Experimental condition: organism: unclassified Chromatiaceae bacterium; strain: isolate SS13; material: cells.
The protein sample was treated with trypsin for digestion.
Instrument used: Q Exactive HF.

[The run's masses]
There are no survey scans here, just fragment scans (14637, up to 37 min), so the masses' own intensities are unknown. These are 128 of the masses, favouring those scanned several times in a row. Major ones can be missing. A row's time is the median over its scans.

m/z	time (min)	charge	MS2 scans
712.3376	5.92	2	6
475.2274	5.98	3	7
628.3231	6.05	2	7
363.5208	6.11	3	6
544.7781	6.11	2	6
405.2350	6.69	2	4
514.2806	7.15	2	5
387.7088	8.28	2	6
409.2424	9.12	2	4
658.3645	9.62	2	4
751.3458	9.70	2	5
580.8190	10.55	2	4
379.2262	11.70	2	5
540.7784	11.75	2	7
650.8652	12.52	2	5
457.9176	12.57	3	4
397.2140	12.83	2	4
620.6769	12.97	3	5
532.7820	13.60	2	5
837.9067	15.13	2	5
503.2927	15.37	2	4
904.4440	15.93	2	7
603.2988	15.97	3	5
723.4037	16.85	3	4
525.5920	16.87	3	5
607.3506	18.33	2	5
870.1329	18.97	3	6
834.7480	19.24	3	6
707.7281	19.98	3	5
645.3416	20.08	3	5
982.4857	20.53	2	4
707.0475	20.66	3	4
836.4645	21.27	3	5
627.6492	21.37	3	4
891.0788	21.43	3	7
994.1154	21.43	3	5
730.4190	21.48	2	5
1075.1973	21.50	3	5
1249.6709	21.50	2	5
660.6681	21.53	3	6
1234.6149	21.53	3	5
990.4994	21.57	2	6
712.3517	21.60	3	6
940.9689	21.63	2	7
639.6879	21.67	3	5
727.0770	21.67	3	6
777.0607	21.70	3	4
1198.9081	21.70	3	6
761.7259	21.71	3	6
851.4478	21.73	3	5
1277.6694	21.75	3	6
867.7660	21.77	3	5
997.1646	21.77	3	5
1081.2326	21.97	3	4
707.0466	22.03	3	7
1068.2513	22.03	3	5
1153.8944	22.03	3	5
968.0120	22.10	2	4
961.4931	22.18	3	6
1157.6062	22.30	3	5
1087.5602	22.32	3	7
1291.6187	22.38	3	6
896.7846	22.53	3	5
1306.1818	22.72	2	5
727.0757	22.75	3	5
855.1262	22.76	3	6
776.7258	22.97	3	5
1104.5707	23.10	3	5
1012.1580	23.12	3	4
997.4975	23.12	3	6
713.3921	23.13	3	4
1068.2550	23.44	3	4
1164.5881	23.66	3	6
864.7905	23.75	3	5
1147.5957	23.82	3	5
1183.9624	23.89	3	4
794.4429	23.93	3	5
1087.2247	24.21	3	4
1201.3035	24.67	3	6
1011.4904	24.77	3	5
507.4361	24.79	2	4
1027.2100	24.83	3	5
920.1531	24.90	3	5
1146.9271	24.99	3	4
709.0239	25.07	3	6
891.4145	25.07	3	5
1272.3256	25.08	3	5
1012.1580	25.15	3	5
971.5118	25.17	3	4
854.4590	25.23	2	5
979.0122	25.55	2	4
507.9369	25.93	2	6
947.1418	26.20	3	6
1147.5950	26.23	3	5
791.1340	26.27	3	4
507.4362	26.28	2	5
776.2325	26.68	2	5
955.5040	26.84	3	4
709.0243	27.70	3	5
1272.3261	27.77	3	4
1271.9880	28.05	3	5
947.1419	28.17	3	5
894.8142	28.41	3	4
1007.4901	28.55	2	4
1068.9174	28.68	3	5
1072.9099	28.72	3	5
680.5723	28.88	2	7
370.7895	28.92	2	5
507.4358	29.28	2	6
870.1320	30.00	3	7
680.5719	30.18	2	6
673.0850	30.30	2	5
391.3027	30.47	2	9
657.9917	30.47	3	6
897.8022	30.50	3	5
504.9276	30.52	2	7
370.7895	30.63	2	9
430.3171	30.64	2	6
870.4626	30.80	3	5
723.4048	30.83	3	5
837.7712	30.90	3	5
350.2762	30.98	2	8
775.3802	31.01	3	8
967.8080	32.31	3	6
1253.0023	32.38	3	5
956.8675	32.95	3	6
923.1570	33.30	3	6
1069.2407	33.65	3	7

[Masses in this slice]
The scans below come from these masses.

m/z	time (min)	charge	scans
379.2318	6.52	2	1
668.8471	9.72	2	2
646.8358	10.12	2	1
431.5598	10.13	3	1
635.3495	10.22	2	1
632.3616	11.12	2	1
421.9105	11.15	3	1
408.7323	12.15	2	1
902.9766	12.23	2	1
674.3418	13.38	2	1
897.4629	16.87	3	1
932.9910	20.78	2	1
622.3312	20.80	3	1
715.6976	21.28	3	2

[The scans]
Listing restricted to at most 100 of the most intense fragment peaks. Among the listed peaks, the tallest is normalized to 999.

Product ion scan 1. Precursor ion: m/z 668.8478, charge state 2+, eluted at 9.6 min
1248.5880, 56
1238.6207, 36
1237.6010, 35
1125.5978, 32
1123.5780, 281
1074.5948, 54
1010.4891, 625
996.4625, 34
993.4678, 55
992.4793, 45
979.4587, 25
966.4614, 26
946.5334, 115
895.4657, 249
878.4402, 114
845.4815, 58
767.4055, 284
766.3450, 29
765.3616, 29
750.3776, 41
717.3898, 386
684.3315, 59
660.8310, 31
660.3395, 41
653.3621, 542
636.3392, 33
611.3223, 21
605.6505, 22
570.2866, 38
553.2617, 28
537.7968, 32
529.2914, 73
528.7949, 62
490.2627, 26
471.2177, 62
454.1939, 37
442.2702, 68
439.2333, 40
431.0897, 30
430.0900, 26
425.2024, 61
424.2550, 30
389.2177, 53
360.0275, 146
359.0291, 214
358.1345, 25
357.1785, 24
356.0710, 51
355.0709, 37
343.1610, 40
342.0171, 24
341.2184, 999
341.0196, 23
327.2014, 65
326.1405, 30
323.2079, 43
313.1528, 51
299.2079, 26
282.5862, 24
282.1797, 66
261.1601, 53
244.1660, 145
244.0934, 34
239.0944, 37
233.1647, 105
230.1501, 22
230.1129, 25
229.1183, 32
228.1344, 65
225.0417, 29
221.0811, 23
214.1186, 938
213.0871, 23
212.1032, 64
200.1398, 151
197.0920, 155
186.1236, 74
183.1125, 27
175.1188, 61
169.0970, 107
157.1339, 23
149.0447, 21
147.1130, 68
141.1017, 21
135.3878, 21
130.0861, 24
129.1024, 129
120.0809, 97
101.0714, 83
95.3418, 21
What it could be:
* VNIDQNPNTPPK (99%)
Assignments: [(101.0714, "Q immonium"), (129.1024, "y1-H2O"), (130.0861, "y1-NH3"), (147.1130, "y1"), (186.1236, "a2"), (197.0920, "b2-NH3"), (200.1398, "int(NI-CO)"), (212.1032, "int(NP)"), (214.1186, "b2"), (228.1344, "int(NI)"), (229.1183, "int(ID)"), (244.0934, "int(DQ)"), (244.1660, "y2"), (299.2079, "a3"), (313.1528, "int(PNT)"), (323.2079, "y3-H2O"), (327.2014, "b3"), (341.2184, "y3"), (343.1610, "int(NID)"), (357.1785, "int(IDQ)"), (358.1345, "int(DQN)"), (424.2550, "y4-H2O"), (425.2024, "b4-NH3"), (439.2333, "y8-H2O++"), (442.2702, "y4"), (471.2177, "int(NIDQ)"), (553.2617, "b5-NH3"), (570.2866, "b5"), (636.3392, "y6-NH3"), (653.3621, "y6"), (660.3395, "prec-NH3++"), (684.3315, "b6"), (750.3776, "y7-NH3"), (767.4055, "y7"), (878.4402, "y8-NH3"), (895.4657, "y8"), (979.4587, "b9-NH3"), (992.4793, "y9-H2O"), (993.4678, "y9-NH3"), (1010.4891, "y9"), (1123.5780, "y10")]

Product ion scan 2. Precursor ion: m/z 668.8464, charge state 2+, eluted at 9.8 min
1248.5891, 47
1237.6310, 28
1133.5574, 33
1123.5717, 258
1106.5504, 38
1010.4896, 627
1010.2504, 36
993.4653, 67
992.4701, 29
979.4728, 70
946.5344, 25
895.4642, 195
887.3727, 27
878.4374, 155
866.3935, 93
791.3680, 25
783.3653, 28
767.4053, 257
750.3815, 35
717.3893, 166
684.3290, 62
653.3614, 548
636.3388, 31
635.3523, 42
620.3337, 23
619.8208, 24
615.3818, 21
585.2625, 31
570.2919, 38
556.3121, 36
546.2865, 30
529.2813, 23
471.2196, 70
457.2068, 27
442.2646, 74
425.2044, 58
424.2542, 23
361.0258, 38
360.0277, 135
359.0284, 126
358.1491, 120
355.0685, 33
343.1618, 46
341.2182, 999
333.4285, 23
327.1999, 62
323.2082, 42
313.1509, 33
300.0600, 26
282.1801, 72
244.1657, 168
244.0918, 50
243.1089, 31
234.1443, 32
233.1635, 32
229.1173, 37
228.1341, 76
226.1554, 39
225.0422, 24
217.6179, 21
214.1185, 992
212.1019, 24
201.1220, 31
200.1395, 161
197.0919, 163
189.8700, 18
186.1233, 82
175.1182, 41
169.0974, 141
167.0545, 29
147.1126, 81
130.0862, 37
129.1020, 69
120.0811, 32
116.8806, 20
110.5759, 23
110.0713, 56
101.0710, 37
Same precursor as scan 1 and at about the same time. Recurring here: that scan's y2, y3, y4, y6, y7, y8, y9 and y10.
What it could be:
* VNIDQNPNTPPK (99%)
Assignments: [(101.0710, "Q immonium"), (129.1020, "y1-H2O"), (130.0862, "y1-NH3"), (147.1126, "y1"), (186.1233, "a2"), (197.0919, "b2-NH3"), (200.1395, "int(NI-CO)"), (201.1220, "int(ID-CO)"), (212.1019, "int(NP)"), (214.1185, "b2"), (226.1554, "y2-H2O"), (228.1341, "int(NI)"), (229.1173, "int(ID)"), (243.1089, "int(QN)"), (244.0918, "int(DQ)"), (244.1657, "y2"), (313.1509, "int(PNT)"), (323.2082, "y3-H2O"), (327.1999, "b3"), (341.2182, "y3"), (343.1618, "int(NID)"), (424.2542, "y4-H2O"), (425.2044, "b4-NH3"), (442.2646, "y4"), (471.2196, "int(NIDQ)"), (556.3121, "y5"), (570.2919, "b5"), (635.3523, "y6-H2O"), (636.3388, "y6-NH3"), (653.3614, "y6"), (684.3290, "b6"), (750.3815, "y7-NH3"), (767.4053, "y7"), (878.4374, "y8-NH3"), (895.4642, "y8"), (992.4701, "y9-H2O"), (993.4653, "y9-NH3"), (1010.4896, "y9"), (1106.5504, "y10-NH3"), (1123.5717, "y10")]

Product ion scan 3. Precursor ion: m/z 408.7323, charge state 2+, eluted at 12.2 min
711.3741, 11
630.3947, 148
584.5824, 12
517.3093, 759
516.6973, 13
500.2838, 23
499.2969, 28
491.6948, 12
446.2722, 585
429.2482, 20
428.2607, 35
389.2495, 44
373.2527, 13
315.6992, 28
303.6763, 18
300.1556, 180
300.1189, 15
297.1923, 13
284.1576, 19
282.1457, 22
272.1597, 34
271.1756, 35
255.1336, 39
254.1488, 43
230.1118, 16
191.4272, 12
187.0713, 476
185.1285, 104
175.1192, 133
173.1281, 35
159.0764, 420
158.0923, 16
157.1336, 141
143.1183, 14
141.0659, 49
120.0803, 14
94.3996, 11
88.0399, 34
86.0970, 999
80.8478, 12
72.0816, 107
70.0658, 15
What it could be:
* DALAGTLR (85%)
* another sequence or form (15%)
Assignments: [(86.0970, "L/I immonium"), (88.0399, "a1"), (157.1336, "int(AL-CO)"), (158.0923, "y1-NH3"), (159.0764, "a2"), (175.1192, "y1"), (185.1285, "int(AL)"), (187.0713, "b2"), (230.1118, "int(AGT)"), (271.1756, "y2-NH3"), (272.1597, "a3"), (282.1457, "b3-H2O"), (300.1556, "b3"), (315.6992, "y6++"), (389.2495, "y3"), (428.2607, "y4-H2O"), (429.2482, "y4-NH3"), (446.2722, "y4"), (499.2969, "y5-H2O"), (500.2838, "y5-NH3"), (517.3093, "y5"), (630.3947, "y6")]

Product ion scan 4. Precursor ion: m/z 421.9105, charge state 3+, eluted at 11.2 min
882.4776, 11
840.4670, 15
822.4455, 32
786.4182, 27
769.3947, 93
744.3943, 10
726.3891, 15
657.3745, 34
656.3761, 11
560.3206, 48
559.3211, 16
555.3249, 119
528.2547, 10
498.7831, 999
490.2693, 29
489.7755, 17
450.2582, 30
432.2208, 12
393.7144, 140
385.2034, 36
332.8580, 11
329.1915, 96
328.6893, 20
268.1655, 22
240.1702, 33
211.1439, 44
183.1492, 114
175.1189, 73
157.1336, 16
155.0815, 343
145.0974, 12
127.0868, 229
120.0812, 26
What it could be:
* GPIPLPTRQER (99%)
Assignments: [(127.0868, "a2"), (155.0815, "b2"), (175.1189, "y1"), (183.1492, "int(PI-CO)"), (211.1439, "int(PI)"), (240.1702, "a3"), (268.1655, "b3"), (332.8580, "y8+++"), (385.2034, "y6-NH3++"), (393.7144, "y6++"), (432.2208, "y3"), (450.2582, "y7++"), (489.7755, "y8-H2O++"), (490.2693, "y8-NH3++"), (498.7831, "y8++"), (555.3249, "y9++"), (769.3947, "y6-NH3"), (786.4182, "y6"), (882.4776, "y7-NH3")]

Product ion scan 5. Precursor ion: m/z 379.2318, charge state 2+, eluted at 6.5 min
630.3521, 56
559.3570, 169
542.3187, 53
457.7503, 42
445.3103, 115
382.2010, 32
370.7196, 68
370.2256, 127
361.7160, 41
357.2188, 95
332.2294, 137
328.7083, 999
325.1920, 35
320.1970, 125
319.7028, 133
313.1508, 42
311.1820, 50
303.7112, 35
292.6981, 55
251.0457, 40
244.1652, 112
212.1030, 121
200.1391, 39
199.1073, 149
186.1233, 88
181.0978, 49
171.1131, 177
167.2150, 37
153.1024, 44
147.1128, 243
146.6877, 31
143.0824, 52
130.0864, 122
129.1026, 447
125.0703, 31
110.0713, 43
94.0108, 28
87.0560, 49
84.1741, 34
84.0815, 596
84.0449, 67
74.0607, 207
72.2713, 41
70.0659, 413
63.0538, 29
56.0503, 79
What it could be:
* TPNLGKK (80%)
* another sequence or form (20%)
Assignments: [(70.0659, "P immonium"), (74.0607, "a1"), (84.0815, "K-NH3 immonium"), (87.0560, "N immonium"), (129.1026, "y1-H2O"), (130.0864, "y1-NH3"), (147.1128, "y1"), (171.1131, "a2"), (181.0978, "b2-H2O"), (186.1233, "int(GK)"), (199.1073, "b2"), (212.1030, "int(PN)"), (313.1508, "b3"), (320.1970, "y6-NH3++"), (328.7083, "y6++"), (332.2294, "y3"), (370.2256, "prec-H2O++"), (370.7196, "prec-NH3++"), (445.3103, "y4"), (559.3570, "y5")]

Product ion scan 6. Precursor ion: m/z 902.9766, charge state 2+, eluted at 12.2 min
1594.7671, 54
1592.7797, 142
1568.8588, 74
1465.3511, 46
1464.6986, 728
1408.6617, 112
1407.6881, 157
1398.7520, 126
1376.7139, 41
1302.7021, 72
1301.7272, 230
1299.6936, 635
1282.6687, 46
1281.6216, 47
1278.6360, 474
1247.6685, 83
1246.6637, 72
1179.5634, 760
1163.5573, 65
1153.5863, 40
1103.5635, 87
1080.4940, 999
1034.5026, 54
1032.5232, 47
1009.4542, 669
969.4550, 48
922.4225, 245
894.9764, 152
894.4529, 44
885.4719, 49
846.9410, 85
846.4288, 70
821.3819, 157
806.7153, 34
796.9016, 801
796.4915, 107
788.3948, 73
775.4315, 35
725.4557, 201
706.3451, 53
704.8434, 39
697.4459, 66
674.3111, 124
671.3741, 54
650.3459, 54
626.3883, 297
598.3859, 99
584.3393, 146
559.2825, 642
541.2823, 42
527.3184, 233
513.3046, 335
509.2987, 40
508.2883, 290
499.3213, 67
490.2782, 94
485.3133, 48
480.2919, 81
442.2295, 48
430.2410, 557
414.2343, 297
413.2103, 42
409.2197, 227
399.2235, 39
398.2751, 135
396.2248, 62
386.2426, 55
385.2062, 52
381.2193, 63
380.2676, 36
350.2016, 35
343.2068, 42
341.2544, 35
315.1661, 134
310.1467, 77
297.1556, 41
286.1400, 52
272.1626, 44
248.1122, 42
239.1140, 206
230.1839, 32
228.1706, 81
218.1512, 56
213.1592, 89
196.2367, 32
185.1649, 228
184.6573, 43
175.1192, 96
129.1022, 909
What it could be:
* LVKGEVVASTFDEPASR (99%)
Assignments: [(175.1192, "y1"), (185.1649, "a2"), (213.1592, "b2"), (228.1706, "int(VK)"), (286.1400, "int(GEV)"), (297.1556, "int(KGE-H2O)"), (315.1661, "int(KGE)"), (341.2544, "b3"), (380.2676, "b4-H2O"), (385.2062, "int(GEVV)"), (398.2751, "b4"), (399.2235, "int(EVVA)"), (413.2103, "y4-NH3"), (414.2343, "int(VKGE)"), (430.2410, "y4"), (499.3213, "a5"), (527.3184, "b5"), (559.2825, "y5"), (626.3883, "b6"), (674.3111, "y6"), (725.4557, "b7"), (788.3948, "y15-NH3++"), (796.4915, "b8"), (796.9016, "y15++"), (821.3819, "y7"), (846.4288, "y16++"), (894.4529, "prec-NH3++"), (922.4225, "y8"), (1009.4542, "y9"), (1080.4940, "y10"), (1179.5634, "y11"), (1246.6637, "b12"), (1247.6685, "b12 13C"), (1278.6360, "y12"), (1407.6881, "y13"), (1464.6986, "y14"), (1592.7797, "y15")]

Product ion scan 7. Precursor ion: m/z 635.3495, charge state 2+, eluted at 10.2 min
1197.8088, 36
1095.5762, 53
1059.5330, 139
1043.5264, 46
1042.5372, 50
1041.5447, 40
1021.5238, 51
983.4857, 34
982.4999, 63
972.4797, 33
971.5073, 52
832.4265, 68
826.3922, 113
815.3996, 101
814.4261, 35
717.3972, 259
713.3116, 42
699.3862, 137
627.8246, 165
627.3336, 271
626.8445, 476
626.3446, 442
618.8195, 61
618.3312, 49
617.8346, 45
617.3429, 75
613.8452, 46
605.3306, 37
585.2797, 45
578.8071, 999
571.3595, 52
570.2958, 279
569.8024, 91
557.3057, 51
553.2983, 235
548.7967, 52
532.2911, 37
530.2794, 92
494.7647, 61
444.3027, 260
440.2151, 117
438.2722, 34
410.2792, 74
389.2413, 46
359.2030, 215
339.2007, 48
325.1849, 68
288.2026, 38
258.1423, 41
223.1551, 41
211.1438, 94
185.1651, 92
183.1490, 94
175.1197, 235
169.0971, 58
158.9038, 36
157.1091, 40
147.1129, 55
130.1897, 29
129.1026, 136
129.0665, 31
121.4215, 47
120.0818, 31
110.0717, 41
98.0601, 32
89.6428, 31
What it could be:
* IPAGVDTGDRIR (99%)
Assignments: [(129.0665, "int(AG)"), (157.1091, "y1-H2O"), (169.0971, "int(PA)"), (175.1197, "y1"), (183.1490, "a2"), (211.1438, "b2"), (288.2026, "y2"), (325.1849, "int(PAGV)"), (339.2007, "b4"), (359.2030, "y6++"), (438.2722, "b5"), (440.2151, "int(PAGVD)"), (444.3027, "y3"), (494.7647, "y9++"), (530.2794, "y10++"), (553.2983, "b6"), (569.8024, "y11-H2O++"), (570.2958, "y11-NH3++"), (578.8071, "y11++"), (626.3446, "prec-H2O++"), (626.8445, "prec-H2O++ 13C"), (699.3862, "y6-H2O"), (717.3972, "y6"), (815.3996, "y7-NH3"), (826.3922, "b9"), (832.4265, "y7"), (982.4999, "b10"), (1041.5447, "y10-H2O"), (1042.5372, "y10-NH3"), (1095.5762, "b11")]

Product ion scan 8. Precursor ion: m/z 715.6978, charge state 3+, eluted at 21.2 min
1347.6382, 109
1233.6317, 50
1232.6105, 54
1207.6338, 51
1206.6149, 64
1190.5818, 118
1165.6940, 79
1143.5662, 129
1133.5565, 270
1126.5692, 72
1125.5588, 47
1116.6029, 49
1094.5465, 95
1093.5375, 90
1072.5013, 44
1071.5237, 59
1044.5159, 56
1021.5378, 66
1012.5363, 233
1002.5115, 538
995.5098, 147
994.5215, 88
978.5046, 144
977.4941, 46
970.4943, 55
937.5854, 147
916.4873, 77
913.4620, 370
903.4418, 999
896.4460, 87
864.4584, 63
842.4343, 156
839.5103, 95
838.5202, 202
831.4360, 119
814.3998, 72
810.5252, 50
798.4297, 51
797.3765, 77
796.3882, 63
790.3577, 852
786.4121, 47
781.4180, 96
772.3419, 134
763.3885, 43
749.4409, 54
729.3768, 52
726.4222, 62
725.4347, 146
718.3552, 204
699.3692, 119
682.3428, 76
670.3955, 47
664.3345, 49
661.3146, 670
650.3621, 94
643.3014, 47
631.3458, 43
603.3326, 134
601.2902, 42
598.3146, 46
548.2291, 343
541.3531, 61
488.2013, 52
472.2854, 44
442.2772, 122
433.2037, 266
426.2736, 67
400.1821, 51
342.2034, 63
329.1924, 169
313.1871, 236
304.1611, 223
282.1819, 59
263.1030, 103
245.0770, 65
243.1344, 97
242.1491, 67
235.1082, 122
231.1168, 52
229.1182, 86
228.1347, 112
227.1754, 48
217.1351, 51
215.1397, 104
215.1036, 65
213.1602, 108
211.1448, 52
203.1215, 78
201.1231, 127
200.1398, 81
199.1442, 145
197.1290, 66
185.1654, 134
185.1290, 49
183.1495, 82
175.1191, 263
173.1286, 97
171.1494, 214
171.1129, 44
What it could be:
* VVNLGDSVEVMVLEIDEER (98%)
Assignments: [(171.1129, "int(LG)"), (171.1494, "a2"), (175.1191, "y1"), (185.1654, "int(VL-CO)"), (199.1442, "b2"), (200.1398, "int(NL-CO)"), (201.1231, "int(VE-CO)"), (203.1215, "int(VM-CO)"), (213.1602, "int(VL)"), (215.1397, "int(LE-CO)"), (228.1347, "int(NL)"), (229.1182, "int(VE)"), (231.1168, "int(VM)"), (243.1344, "int(LE)"), (245.0770, "int(DE)"), (304.1611, "y2"), (313.1871, "b3"), (342.2034, "int(VLE)"), (400.1821, "int(NLGD)"), (426.2736, "b4"), (433.2037, "y3"), (548.2291, "y4"), (598.3146, "b6"), (643.3014, "y5-H2O"), (661.3146, "y5"), (772.3419, "y6-H2O"), (790.3577, "y6"), (903.4418, "y7"), (913.4620, "b9"), (994.5215, "b10-H2O"), (995.5098, "b10-NH3"), (1002.5115, "y8"), (1012.5363, "b10"), (1125.5588, "b11-H2O"), (1133.5565, "y9"), (1143.5662, "b11"), (1232.6105, "y10")]

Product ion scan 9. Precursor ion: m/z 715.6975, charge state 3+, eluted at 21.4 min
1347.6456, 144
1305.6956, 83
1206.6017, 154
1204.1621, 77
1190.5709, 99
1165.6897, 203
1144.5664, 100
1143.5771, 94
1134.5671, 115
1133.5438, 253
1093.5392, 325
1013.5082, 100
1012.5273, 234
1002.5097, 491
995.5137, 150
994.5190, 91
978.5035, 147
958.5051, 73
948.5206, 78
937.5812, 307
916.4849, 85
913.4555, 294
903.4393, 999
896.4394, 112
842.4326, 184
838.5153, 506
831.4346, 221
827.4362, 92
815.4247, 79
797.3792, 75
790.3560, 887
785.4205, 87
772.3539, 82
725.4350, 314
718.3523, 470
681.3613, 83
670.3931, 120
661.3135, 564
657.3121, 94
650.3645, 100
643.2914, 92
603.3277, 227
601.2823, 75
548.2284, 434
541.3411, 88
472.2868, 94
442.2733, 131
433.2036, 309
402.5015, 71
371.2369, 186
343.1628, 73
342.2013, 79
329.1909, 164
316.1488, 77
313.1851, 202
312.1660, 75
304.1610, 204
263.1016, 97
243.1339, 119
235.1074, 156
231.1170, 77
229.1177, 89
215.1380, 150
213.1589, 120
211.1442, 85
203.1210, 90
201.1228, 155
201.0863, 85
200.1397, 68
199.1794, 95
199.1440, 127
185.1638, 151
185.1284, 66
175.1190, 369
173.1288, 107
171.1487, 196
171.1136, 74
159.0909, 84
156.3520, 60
Same precursor as scan 8 and at about the same time. Recurring here: that scan's y2, y3, y4, y5, y6, y7, y8 and y9.
What it could be:
* VVNLGDSVEVMVLEIDEER (99%)
Assignments: [(171.1136, "int(LG)"), (171.1487, "a2"), (175.1190, "y1"), (185.1638, "int(VL-CO)"), (199.1440, "b2"), (201.1228, "int(VE-CO)"), (203.1210, "int(VM-CO)"), (213.1589, "int(VL)"), (215.1380, "int(LE-CO)"), (229.1177, "int(VE)"), (231.1170, "int(VM)"), (243.1339, "int(LE)"), (304.1610, "y2"), (313.1851, "b3"), (316.1488, "int(SVE)"), (342.2013, "int(VLE)"), (433.2036, "y3"), (548.2284, "y4"), (661.3135, "y5"), (772.3539, "y6-H2O"), (790.3560, "y6"), (896.4394, "b9-NH3"), (903.4393, "y7"), (913.4555, "b9"), (994.5190, "b10-H2O"), (995.5137, "b10-NH3"), (1002.5097, "y8"), (1012.5273, "b10"), (1133.5438, "y9"), (1143.5771, "b11")]

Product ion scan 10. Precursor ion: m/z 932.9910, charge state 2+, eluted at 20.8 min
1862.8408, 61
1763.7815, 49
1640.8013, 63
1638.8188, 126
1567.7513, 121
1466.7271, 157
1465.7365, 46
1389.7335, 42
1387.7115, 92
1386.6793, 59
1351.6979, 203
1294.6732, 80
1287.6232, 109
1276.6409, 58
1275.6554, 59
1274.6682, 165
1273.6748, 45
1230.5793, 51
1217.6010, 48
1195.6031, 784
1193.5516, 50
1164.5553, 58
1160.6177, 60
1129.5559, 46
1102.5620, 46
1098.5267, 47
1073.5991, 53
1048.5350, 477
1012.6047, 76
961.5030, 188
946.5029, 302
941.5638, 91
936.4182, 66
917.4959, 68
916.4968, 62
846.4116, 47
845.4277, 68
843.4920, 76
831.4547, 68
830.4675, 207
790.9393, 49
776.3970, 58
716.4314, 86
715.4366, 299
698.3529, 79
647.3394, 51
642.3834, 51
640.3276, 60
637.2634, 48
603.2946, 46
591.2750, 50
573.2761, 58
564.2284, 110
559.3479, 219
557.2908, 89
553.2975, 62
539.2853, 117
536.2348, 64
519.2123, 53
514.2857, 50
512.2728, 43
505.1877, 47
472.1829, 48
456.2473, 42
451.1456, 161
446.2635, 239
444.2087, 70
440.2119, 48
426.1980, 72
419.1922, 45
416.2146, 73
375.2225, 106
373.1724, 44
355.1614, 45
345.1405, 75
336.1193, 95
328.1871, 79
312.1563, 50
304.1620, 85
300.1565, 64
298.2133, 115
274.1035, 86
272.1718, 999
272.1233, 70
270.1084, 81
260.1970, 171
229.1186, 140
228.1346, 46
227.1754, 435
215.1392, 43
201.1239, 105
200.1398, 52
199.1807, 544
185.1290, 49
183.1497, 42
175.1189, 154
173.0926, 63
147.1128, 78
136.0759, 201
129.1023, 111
What it could be:
* LIATDGVFSMDGVIADLK (99%)
Assignments: [(129.1023, "y1-H2O"), (147.1128, "y1"), (173.0926, "int(AT)"), (185.1290, "int(IA)"), (199.1807, "a2"), (201.1239, "int(DL-CO)"), (227.1754, "b2"), (229.1186, "int(DL)"), (260.1970, "y2"), (272.1233, "int(DGV)"), (274.1035, "int(TDG)"), (298.2133, "b3"), (300.1565, "int(IAD)"), (345.1405, "int(ATDG)"), (373.1724, "int(TDGV)"), (375.2225, "y3"), (419.1922, "int(DGVF)"), (446.2635, "y4"), (514.2857, "b5"), (553.2975, "b6-H2O"), (559.3479, "y5"), (715.4366, "y7"), (830.4675, "y8"), (961.5030, "y9"), (1048.5350, "y10"), (1195.6031, "y11"), (1294.6732, "y12"), (1351.6979, "y13"), (1466.7271, "y14"), (1567.7513, "y15"), (1638.8188, "y16")]

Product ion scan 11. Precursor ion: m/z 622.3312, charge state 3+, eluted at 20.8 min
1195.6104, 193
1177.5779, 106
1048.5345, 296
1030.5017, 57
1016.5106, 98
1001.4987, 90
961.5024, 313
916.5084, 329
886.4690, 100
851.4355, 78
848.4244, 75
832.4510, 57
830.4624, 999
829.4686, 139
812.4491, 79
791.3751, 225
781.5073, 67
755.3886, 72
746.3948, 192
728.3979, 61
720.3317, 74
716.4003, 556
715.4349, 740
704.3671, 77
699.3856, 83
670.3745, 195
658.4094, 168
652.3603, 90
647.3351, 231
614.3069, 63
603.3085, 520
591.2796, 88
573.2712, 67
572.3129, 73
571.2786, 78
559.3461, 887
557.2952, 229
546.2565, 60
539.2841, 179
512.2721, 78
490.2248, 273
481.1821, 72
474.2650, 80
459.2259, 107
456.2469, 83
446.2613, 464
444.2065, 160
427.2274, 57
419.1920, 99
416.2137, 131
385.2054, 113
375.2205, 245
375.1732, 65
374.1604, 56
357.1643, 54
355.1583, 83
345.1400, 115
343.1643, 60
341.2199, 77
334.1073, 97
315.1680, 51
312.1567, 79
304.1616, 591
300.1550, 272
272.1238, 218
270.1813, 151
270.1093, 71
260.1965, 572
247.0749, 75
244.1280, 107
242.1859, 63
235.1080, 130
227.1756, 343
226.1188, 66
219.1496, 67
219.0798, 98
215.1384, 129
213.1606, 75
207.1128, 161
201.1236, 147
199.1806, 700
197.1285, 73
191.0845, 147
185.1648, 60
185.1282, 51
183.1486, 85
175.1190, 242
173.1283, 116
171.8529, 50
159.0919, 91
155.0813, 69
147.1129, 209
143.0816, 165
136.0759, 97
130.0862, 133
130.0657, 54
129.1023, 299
Same neutral mass as scan 10, at another charge and at about the same time. Shared peaks include scan 10's y3, y4, y5, y7, y8, y9, y10 and y11.
What it could be:
* LIATDGVFSMDGVIADLK (99%)
Assignments: [(129.1023, "y1-H2O"), (130.0862, "y1-NH3"), (147.1129, "y1"), (185.1282, "int(IA)"), (185.1648, "int(VI-CO)"), (191.0845, "int(SM-CO)"), (199.1806, "a2"), (207.1128, "int(FS-CO)"), (213.1606, "int(VI)"), (219.0798, "int(SM)"), (227.1756, "b2"), (235.1080, "int(FS)"), (242.1859, "y2-H2O"), (247.0749, "int(MD)"), (260.1965, "y2"), (270.1813, "int(GVI)"), (272.1238, "int(DGV)"), (300.1550, "int(IAD)"), (334.1073, "int(SMD)"), (341.2199, "int(GVIA)"), (345.1400, "int(ATDG)"), (375.2205, "y3"), (385.2054, "int(DGVI)"), (419.1920, "int(DGVF)"), (446.2613, "y4"), (559.3461, "y5"), (652.3603, "b7-H2O"), (658.4094, "y6"), (670.3745, "b7"), (715.4349, "y7"), (812.4491, "y8-H2O"), (830.4624, "y8"), (886.4690, "b9-H2O"), (961.5024, "y9"), (1048.5345, "y10"), (1195.6104, "y11")]

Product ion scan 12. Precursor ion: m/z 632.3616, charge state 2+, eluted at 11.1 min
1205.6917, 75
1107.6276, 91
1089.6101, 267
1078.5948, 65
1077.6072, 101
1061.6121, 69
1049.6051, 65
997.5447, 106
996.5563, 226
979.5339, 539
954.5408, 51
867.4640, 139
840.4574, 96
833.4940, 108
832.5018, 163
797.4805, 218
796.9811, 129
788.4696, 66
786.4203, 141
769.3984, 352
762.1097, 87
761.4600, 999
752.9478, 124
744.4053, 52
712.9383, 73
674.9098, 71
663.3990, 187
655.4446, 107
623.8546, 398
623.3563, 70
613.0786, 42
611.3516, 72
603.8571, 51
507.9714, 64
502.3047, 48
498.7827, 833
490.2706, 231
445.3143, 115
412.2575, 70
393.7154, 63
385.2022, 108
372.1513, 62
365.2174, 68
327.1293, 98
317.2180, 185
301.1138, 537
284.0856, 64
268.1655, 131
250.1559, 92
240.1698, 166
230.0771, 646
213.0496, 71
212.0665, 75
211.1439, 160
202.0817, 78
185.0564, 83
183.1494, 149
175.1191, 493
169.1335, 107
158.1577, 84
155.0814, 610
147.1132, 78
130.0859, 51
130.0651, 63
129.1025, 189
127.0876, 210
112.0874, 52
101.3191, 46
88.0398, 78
Same neutral mass as scan 4, at another charge and at about the same time. Recurring here: scan 4's b2, b3, y1, y6, y6++ and y8++.
What it could be:
* GPIPLPTRQER (98%)
Assignments: [(112.0874, "R-NH3 immonium"), (127.0876, "a2"), (155.0814, "b2"), (175.1191, "y1"), (183.1494, "int(PI-CO)"), (211.1439, "int(PI)"), (240.1698, "a3"), (250.1559, "b3-H2O"), (268.1655, "b3"), (365.2174, "b4"), (385.2022, "y6-NH3++"), (393.7154, "y6++"), (490.2706, "y8-NH3++"), (498.7827, "y8++"), (603.8571, "y10++"), (623.3563, "prec-H2O++"), (623.8546, "prec-NH3++"), (769.3984, "y6-NH3"), (786.4203, "y6"), (832.5018, "b8"), (979.5339, "y8-NH3"), (996.5563, "y8"), (1061.6121, "a10"), (1089.6101, "b10")]

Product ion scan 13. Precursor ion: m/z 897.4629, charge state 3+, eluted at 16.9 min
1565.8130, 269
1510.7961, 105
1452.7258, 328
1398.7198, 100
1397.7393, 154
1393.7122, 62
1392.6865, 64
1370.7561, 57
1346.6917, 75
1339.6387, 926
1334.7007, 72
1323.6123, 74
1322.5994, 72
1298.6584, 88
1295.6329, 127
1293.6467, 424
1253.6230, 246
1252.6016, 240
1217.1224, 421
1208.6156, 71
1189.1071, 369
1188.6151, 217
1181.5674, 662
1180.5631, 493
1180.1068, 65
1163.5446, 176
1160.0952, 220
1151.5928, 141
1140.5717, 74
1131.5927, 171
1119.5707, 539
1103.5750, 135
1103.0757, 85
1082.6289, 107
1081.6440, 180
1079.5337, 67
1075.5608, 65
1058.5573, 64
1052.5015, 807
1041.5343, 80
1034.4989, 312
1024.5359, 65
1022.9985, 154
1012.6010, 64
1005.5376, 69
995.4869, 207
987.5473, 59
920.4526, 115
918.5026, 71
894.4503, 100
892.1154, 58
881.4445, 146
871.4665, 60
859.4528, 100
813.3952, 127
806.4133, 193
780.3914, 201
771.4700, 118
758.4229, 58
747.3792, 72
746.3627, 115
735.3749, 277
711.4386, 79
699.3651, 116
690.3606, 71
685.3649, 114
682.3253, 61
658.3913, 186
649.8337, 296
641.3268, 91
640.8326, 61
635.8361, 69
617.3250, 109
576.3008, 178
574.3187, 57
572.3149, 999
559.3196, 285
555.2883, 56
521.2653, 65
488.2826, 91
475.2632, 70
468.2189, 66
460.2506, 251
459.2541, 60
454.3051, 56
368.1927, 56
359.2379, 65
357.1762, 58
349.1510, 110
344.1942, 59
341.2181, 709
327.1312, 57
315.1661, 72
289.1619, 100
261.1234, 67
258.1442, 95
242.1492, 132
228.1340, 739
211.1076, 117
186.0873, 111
What it could be:
* SGLGGGGGGGRPIQFVLQGNTYEELAR (99%)
Assignments: [(228.1340, "int(GLG)"), (258.1442, "b3"), (315.1661, "b4"), (341.2181, "int(VLQ)"), (359.2379, "y3"), (468.2189, "b7-H2O"), (488.2826, "y4"), (576.3008, "b14++"), (617.3250, "y5"), (640.8326, "b15-H2O++"), (641.3268, "b15-NH3++"), (649.8337, "b15++"), (690.3606, "b16-H2O++"), (699.3651, "b16++"), (780.3914, "y6"), (813.3952, "b11"), (881.4445, "y7"), (995.4869, "y8"), (1005.5376, "b13-H2O"), (1034.4989, "y9-H2O"), (1052.5015, "y9"), (1103.0757, "y20++"), (1103.5750, "y20++ 13C"), (1131.5927, "y21++"), (1151.5928, "b14"), (1160.0952, "y22++"), (1163.5446, "y10-NH3"), (1180.1068, "y23-NH3++"), (1180.5631, "y10"), (1181.5674, "y10 13C"), (1188.6151, "y23++"), (1189.1071, "y23++ 13C"), (1208.6156, "y24-NH3++"), (1217.1224, "y24++"), (1293.6467, "y11"), (1298.6584, "b15"), (1397.7393, "b16"), (1510.7961, "b17")]

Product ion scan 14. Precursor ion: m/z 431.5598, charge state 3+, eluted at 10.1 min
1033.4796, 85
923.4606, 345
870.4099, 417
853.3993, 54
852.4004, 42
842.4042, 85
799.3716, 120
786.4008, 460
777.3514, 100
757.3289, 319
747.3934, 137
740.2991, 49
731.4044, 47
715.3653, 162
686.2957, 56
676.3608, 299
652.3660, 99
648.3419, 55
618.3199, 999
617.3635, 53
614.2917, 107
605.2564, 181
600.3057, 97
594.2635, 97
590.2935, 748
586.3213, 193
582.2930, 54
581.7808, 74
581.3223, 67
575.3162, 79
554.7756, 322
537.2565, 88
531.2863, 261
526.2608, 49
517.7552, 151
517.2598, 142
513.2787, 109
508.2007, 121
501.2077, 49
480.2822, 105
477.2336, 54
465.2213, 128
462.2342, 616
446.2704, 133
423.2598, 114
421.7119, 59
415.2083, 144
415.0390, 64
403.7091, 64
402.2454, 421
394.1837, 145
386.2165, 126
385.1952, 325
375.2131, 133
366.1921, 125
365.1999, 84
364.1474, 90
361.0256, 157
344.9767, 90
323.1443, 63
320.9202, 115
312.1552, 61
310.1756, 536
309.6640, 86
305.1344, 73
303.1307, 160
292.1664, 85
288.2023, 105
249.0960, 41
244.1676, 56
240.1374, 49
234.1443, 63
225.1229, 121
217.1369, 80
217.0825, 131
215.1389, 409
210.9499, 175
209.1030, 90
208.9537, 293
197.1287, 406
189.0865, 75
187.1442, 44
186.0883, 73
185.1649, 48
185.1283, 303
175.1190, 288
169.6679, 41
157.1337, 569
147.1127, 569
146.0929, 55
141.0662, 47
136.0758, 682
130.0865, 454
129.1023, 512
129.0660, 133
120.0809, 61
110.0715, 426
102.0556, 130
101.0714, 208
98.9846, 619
What it could be:
* IAGQHAEYLYK (99%)
Assignments: [(101.0714, "Q immonium"), (102.0556, "E immonium"), (110.0715, "H immonium"), (129.0660, "int(AG)"), (129.1023, "y1-H2O"), (130.0865, "y1-NH3"), (136.0758, "Y immonium"), (147.1127, "y1"), (157.1337, "a2"), (185.1283, "b2"), (186.0883, "int(GQ)"), (209.1030, "int(HA)"), (292.1664, "y2-H2O"), (310.1756, "y2"), (323.1443, "int(GQH)"), (364.1474, "int(AEY)"), (385.1952, "y6-NH3++"), (394.1837, "int(AGQH)"), (423.2598, "y3"), (462.2342, "y7++"), (477.2336, "int(AEYL)"), (501.2077, "int(HAEY)"), (517.2598, "y8-H2O++"), (517.7552, "y8-NH3++"), (526.2608, "y8++"), (554.7756, "y9++"), (581.7808, "y10-NH3++"), (586.3213, "y4"), (590.2935, "y10++"), (715.3653, "y5"), (786.4008, "y6"), (852.4004, "b8-H2O"), (870.4099, "b8"), (923.4606, "y7")]

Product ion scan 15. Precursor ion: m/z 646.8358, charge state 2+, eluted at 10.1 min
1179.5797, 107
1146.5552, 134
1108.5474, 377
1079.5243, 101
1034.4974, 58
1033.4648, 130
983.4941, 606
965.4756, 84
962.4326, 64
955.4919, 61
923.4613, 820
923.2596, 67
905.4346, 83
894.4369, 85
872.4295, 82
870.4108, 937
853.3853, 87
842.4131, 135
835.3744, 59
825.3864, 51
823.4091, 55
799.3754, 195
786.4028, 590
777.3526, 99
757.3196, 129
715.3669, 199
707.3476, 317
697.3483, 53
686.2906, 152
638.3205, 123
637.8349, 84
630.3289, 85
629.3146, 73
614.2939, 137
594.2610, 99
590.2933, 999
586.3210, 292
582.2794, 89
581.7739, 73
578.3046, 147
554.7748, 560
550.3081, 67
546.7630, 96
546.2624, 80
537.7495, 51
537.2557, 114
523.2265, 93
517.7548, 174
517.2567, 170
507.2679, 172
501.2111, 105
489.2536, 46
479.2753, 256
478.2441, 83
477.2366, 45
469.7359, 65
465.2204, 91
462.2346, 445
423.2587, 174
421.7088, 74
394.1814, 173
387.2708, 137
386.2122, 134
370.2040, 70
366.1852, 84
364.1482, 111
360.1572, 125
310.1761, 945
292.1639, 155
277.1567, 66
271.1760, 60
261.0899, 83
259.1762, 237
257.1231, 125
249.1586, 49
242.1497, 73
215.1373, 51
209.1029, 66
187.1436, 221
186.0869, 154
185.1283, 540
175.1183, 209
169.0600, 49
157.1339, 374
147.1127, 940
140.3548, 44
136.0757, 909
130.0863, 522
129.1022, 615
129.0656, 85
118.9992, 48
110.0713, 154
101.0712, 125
Same neutral mass as scan 14, at another charge and at about the same time. Recurring here: that scan's y3, y4, y5, y6, y7, y7++, y9++ and y10++.
What it could be:
* IAGQHAEYLYK (99%)
Assignments: [(101.0712, "Q immonium"), (110.0713, "H immonium"), (129.0656, "int(AG)"), (129.1022, "y1-H2O"), (130.0863, "y1-NH3"), (136.0757, "Y immonium"), (147.1127, "y1"), (157.1339, "a2"), (185.1283, "b2"), (186.0869, "int(GQ)"), (209.1029, "int(HA)"), (242.1497, "b3"), (249.1586, "int(YL-CO)"), (257.1231, "int(AGQ)"), (277.1567, "int(YL)"), (292.1639, "y2-H2O"), (310.1761, "y2"), (364.1482, "int(AEY)"), (370.2040, "b4"), (394.1814, "int(AGQH)"), (423.2587, "y3"), (462.2346, "y7++"), (477.2366, "int(AEYL)"), (479.2753, "a5"), (489.2536, "b5-H2O"), (501.2111, "int(HAEY)"), (507.2679, "b5"), (517.2567, "y8-H2O++"), (517.7548, "y8-NH3++"), (546.2624, "y9-NH3++"), (546.7630, "y9-NH3++ 13C"), (550.3081, "a6"), (554.7748, "y9++"), (578.3046, "b6"), (581.7739, "y10-NH3++"), (582.2794, "y10-NH3++ 13C"), (586.3210, "y4"), (590.2933, "y10++"), (637.8349, "prec-H2O++"), (638.3205, "prec-NH3++"), (697.3483, "y5-H2O"), (707.3476, "b7"), (715.3669, "y5"), (786.4028, "y6"), (842.4131, "a8"), (853.3853, "b8-NH3"), (870.4108, "b8"), (923.4613, "y7"), (965.4756, "b9-H2O"), (983.4941, "b9"), (1034.4974, "y8-NH3"), (1108.5474, "y9"), (1146.5552, "b10"), (1179.5797, "y10")]

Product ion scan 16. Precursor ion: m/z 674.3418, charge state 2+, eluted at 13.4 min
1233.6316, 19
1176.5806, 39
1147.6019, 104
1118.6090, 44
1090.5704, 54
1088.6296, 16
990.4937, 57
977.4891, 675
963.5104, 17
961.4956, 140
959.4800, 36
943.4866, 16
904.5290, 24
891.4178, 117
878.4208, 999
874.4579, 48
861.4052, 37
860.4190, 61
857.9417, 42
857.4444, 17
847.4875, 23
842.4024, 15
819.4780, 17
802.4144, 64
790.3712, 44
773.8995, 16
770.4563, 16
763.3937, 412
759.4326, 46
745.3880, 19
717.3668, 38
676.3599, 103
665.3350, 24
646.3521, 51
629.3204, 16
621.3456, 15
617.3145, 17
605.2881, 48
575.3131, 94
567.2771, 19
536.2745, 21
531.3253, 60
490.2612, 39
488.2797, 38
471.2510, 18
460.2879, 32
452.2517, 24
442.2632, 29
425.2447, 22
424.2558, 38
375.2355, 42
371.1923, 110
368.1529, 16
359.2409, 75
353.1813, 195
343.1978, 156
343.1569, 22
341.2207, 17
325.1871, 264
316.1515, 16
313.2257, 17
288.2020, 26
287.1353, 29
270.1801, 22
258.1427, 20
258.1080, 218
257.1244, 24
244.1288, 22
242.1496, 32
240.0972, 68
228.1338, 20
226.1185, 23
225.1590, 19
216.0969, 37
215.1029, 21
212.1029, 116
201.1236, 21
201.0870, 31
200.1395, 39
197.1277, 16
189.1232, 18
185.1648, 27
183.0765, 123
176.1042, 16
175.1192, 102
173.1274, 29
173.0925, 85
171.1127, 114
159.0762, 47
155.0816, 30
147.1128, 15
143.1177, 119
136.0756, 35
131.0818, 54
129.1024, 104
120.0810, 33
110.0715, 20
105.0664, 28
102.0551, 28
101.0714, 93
What it could be:
* EAGLVDSTSEAIR (99%)
Assignments: [(102.0551, "a1"), (143.1177, "int(GL-CO)"), (171.1127, "int(GL)"), (173.0925, "a2"), (175.1192, "y1"), (183.0765, "b2-H2O"), (201.0870, "b2"), (215.1029, "int(VD)"), (240.0972, "b3-H2O"), (242.1496, "int(AGL)"), (258.1080, "b3"), (270.1801, "int(GLV)"), (288.2020, "y2"), (341.2207, "int(AGLV)"), (343.1978, "a4"), (353.1813, "b4-H2O"), (359.2409, "y3"), (371.1923, "b4"), (452.2517, "b5-H2O"), (471.2510, "y4-NH3"), (488.2797, "y4"), (567.2771, "b6-H2O"), (575.3131, "y5"), (665.3350, "prec-H2O++"), (676.3599, "y6"), (745.3880, "y7-H2O"), (763.3937, "y7"), (860.4190, "y8-H2O"), (861.4052, "y8-NH3"), (878.4208, "y8"), (959.4800, "y9-H2O"), (977.4891, "y9"), (1090.5704, "y10"), (1147.6019, "y11")]

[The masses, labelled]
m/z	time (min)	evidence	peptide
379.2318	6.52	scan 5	TPNLGKK (uncertain)
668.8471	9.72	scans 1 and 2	VNIDQNPNTPPK
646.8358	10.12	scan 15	IAGQHAEYLYK
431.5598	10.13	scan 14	IAGQHAEYLYK
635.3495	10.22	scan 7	IPAGVDTGDRIR
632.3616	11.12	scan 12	GPIPLPTRQER
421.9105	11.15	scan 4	GPIPLPTRQER
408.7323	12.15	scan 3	DALAGTLR
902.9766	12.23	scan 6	LVKGEVVASTFDEPASR
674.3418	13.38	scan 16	EAGLVDSTSEAIR
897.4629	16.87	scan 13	SGLGGGGGGGRPIQFVLQGNTYEELAR
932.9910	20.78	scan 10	LIATDGVFSMDGVIADLK
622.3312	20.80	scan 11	LIATDGVFSMDGVIADLK
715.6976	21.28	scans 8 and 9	VVNLGDSVEVMVLEIDEER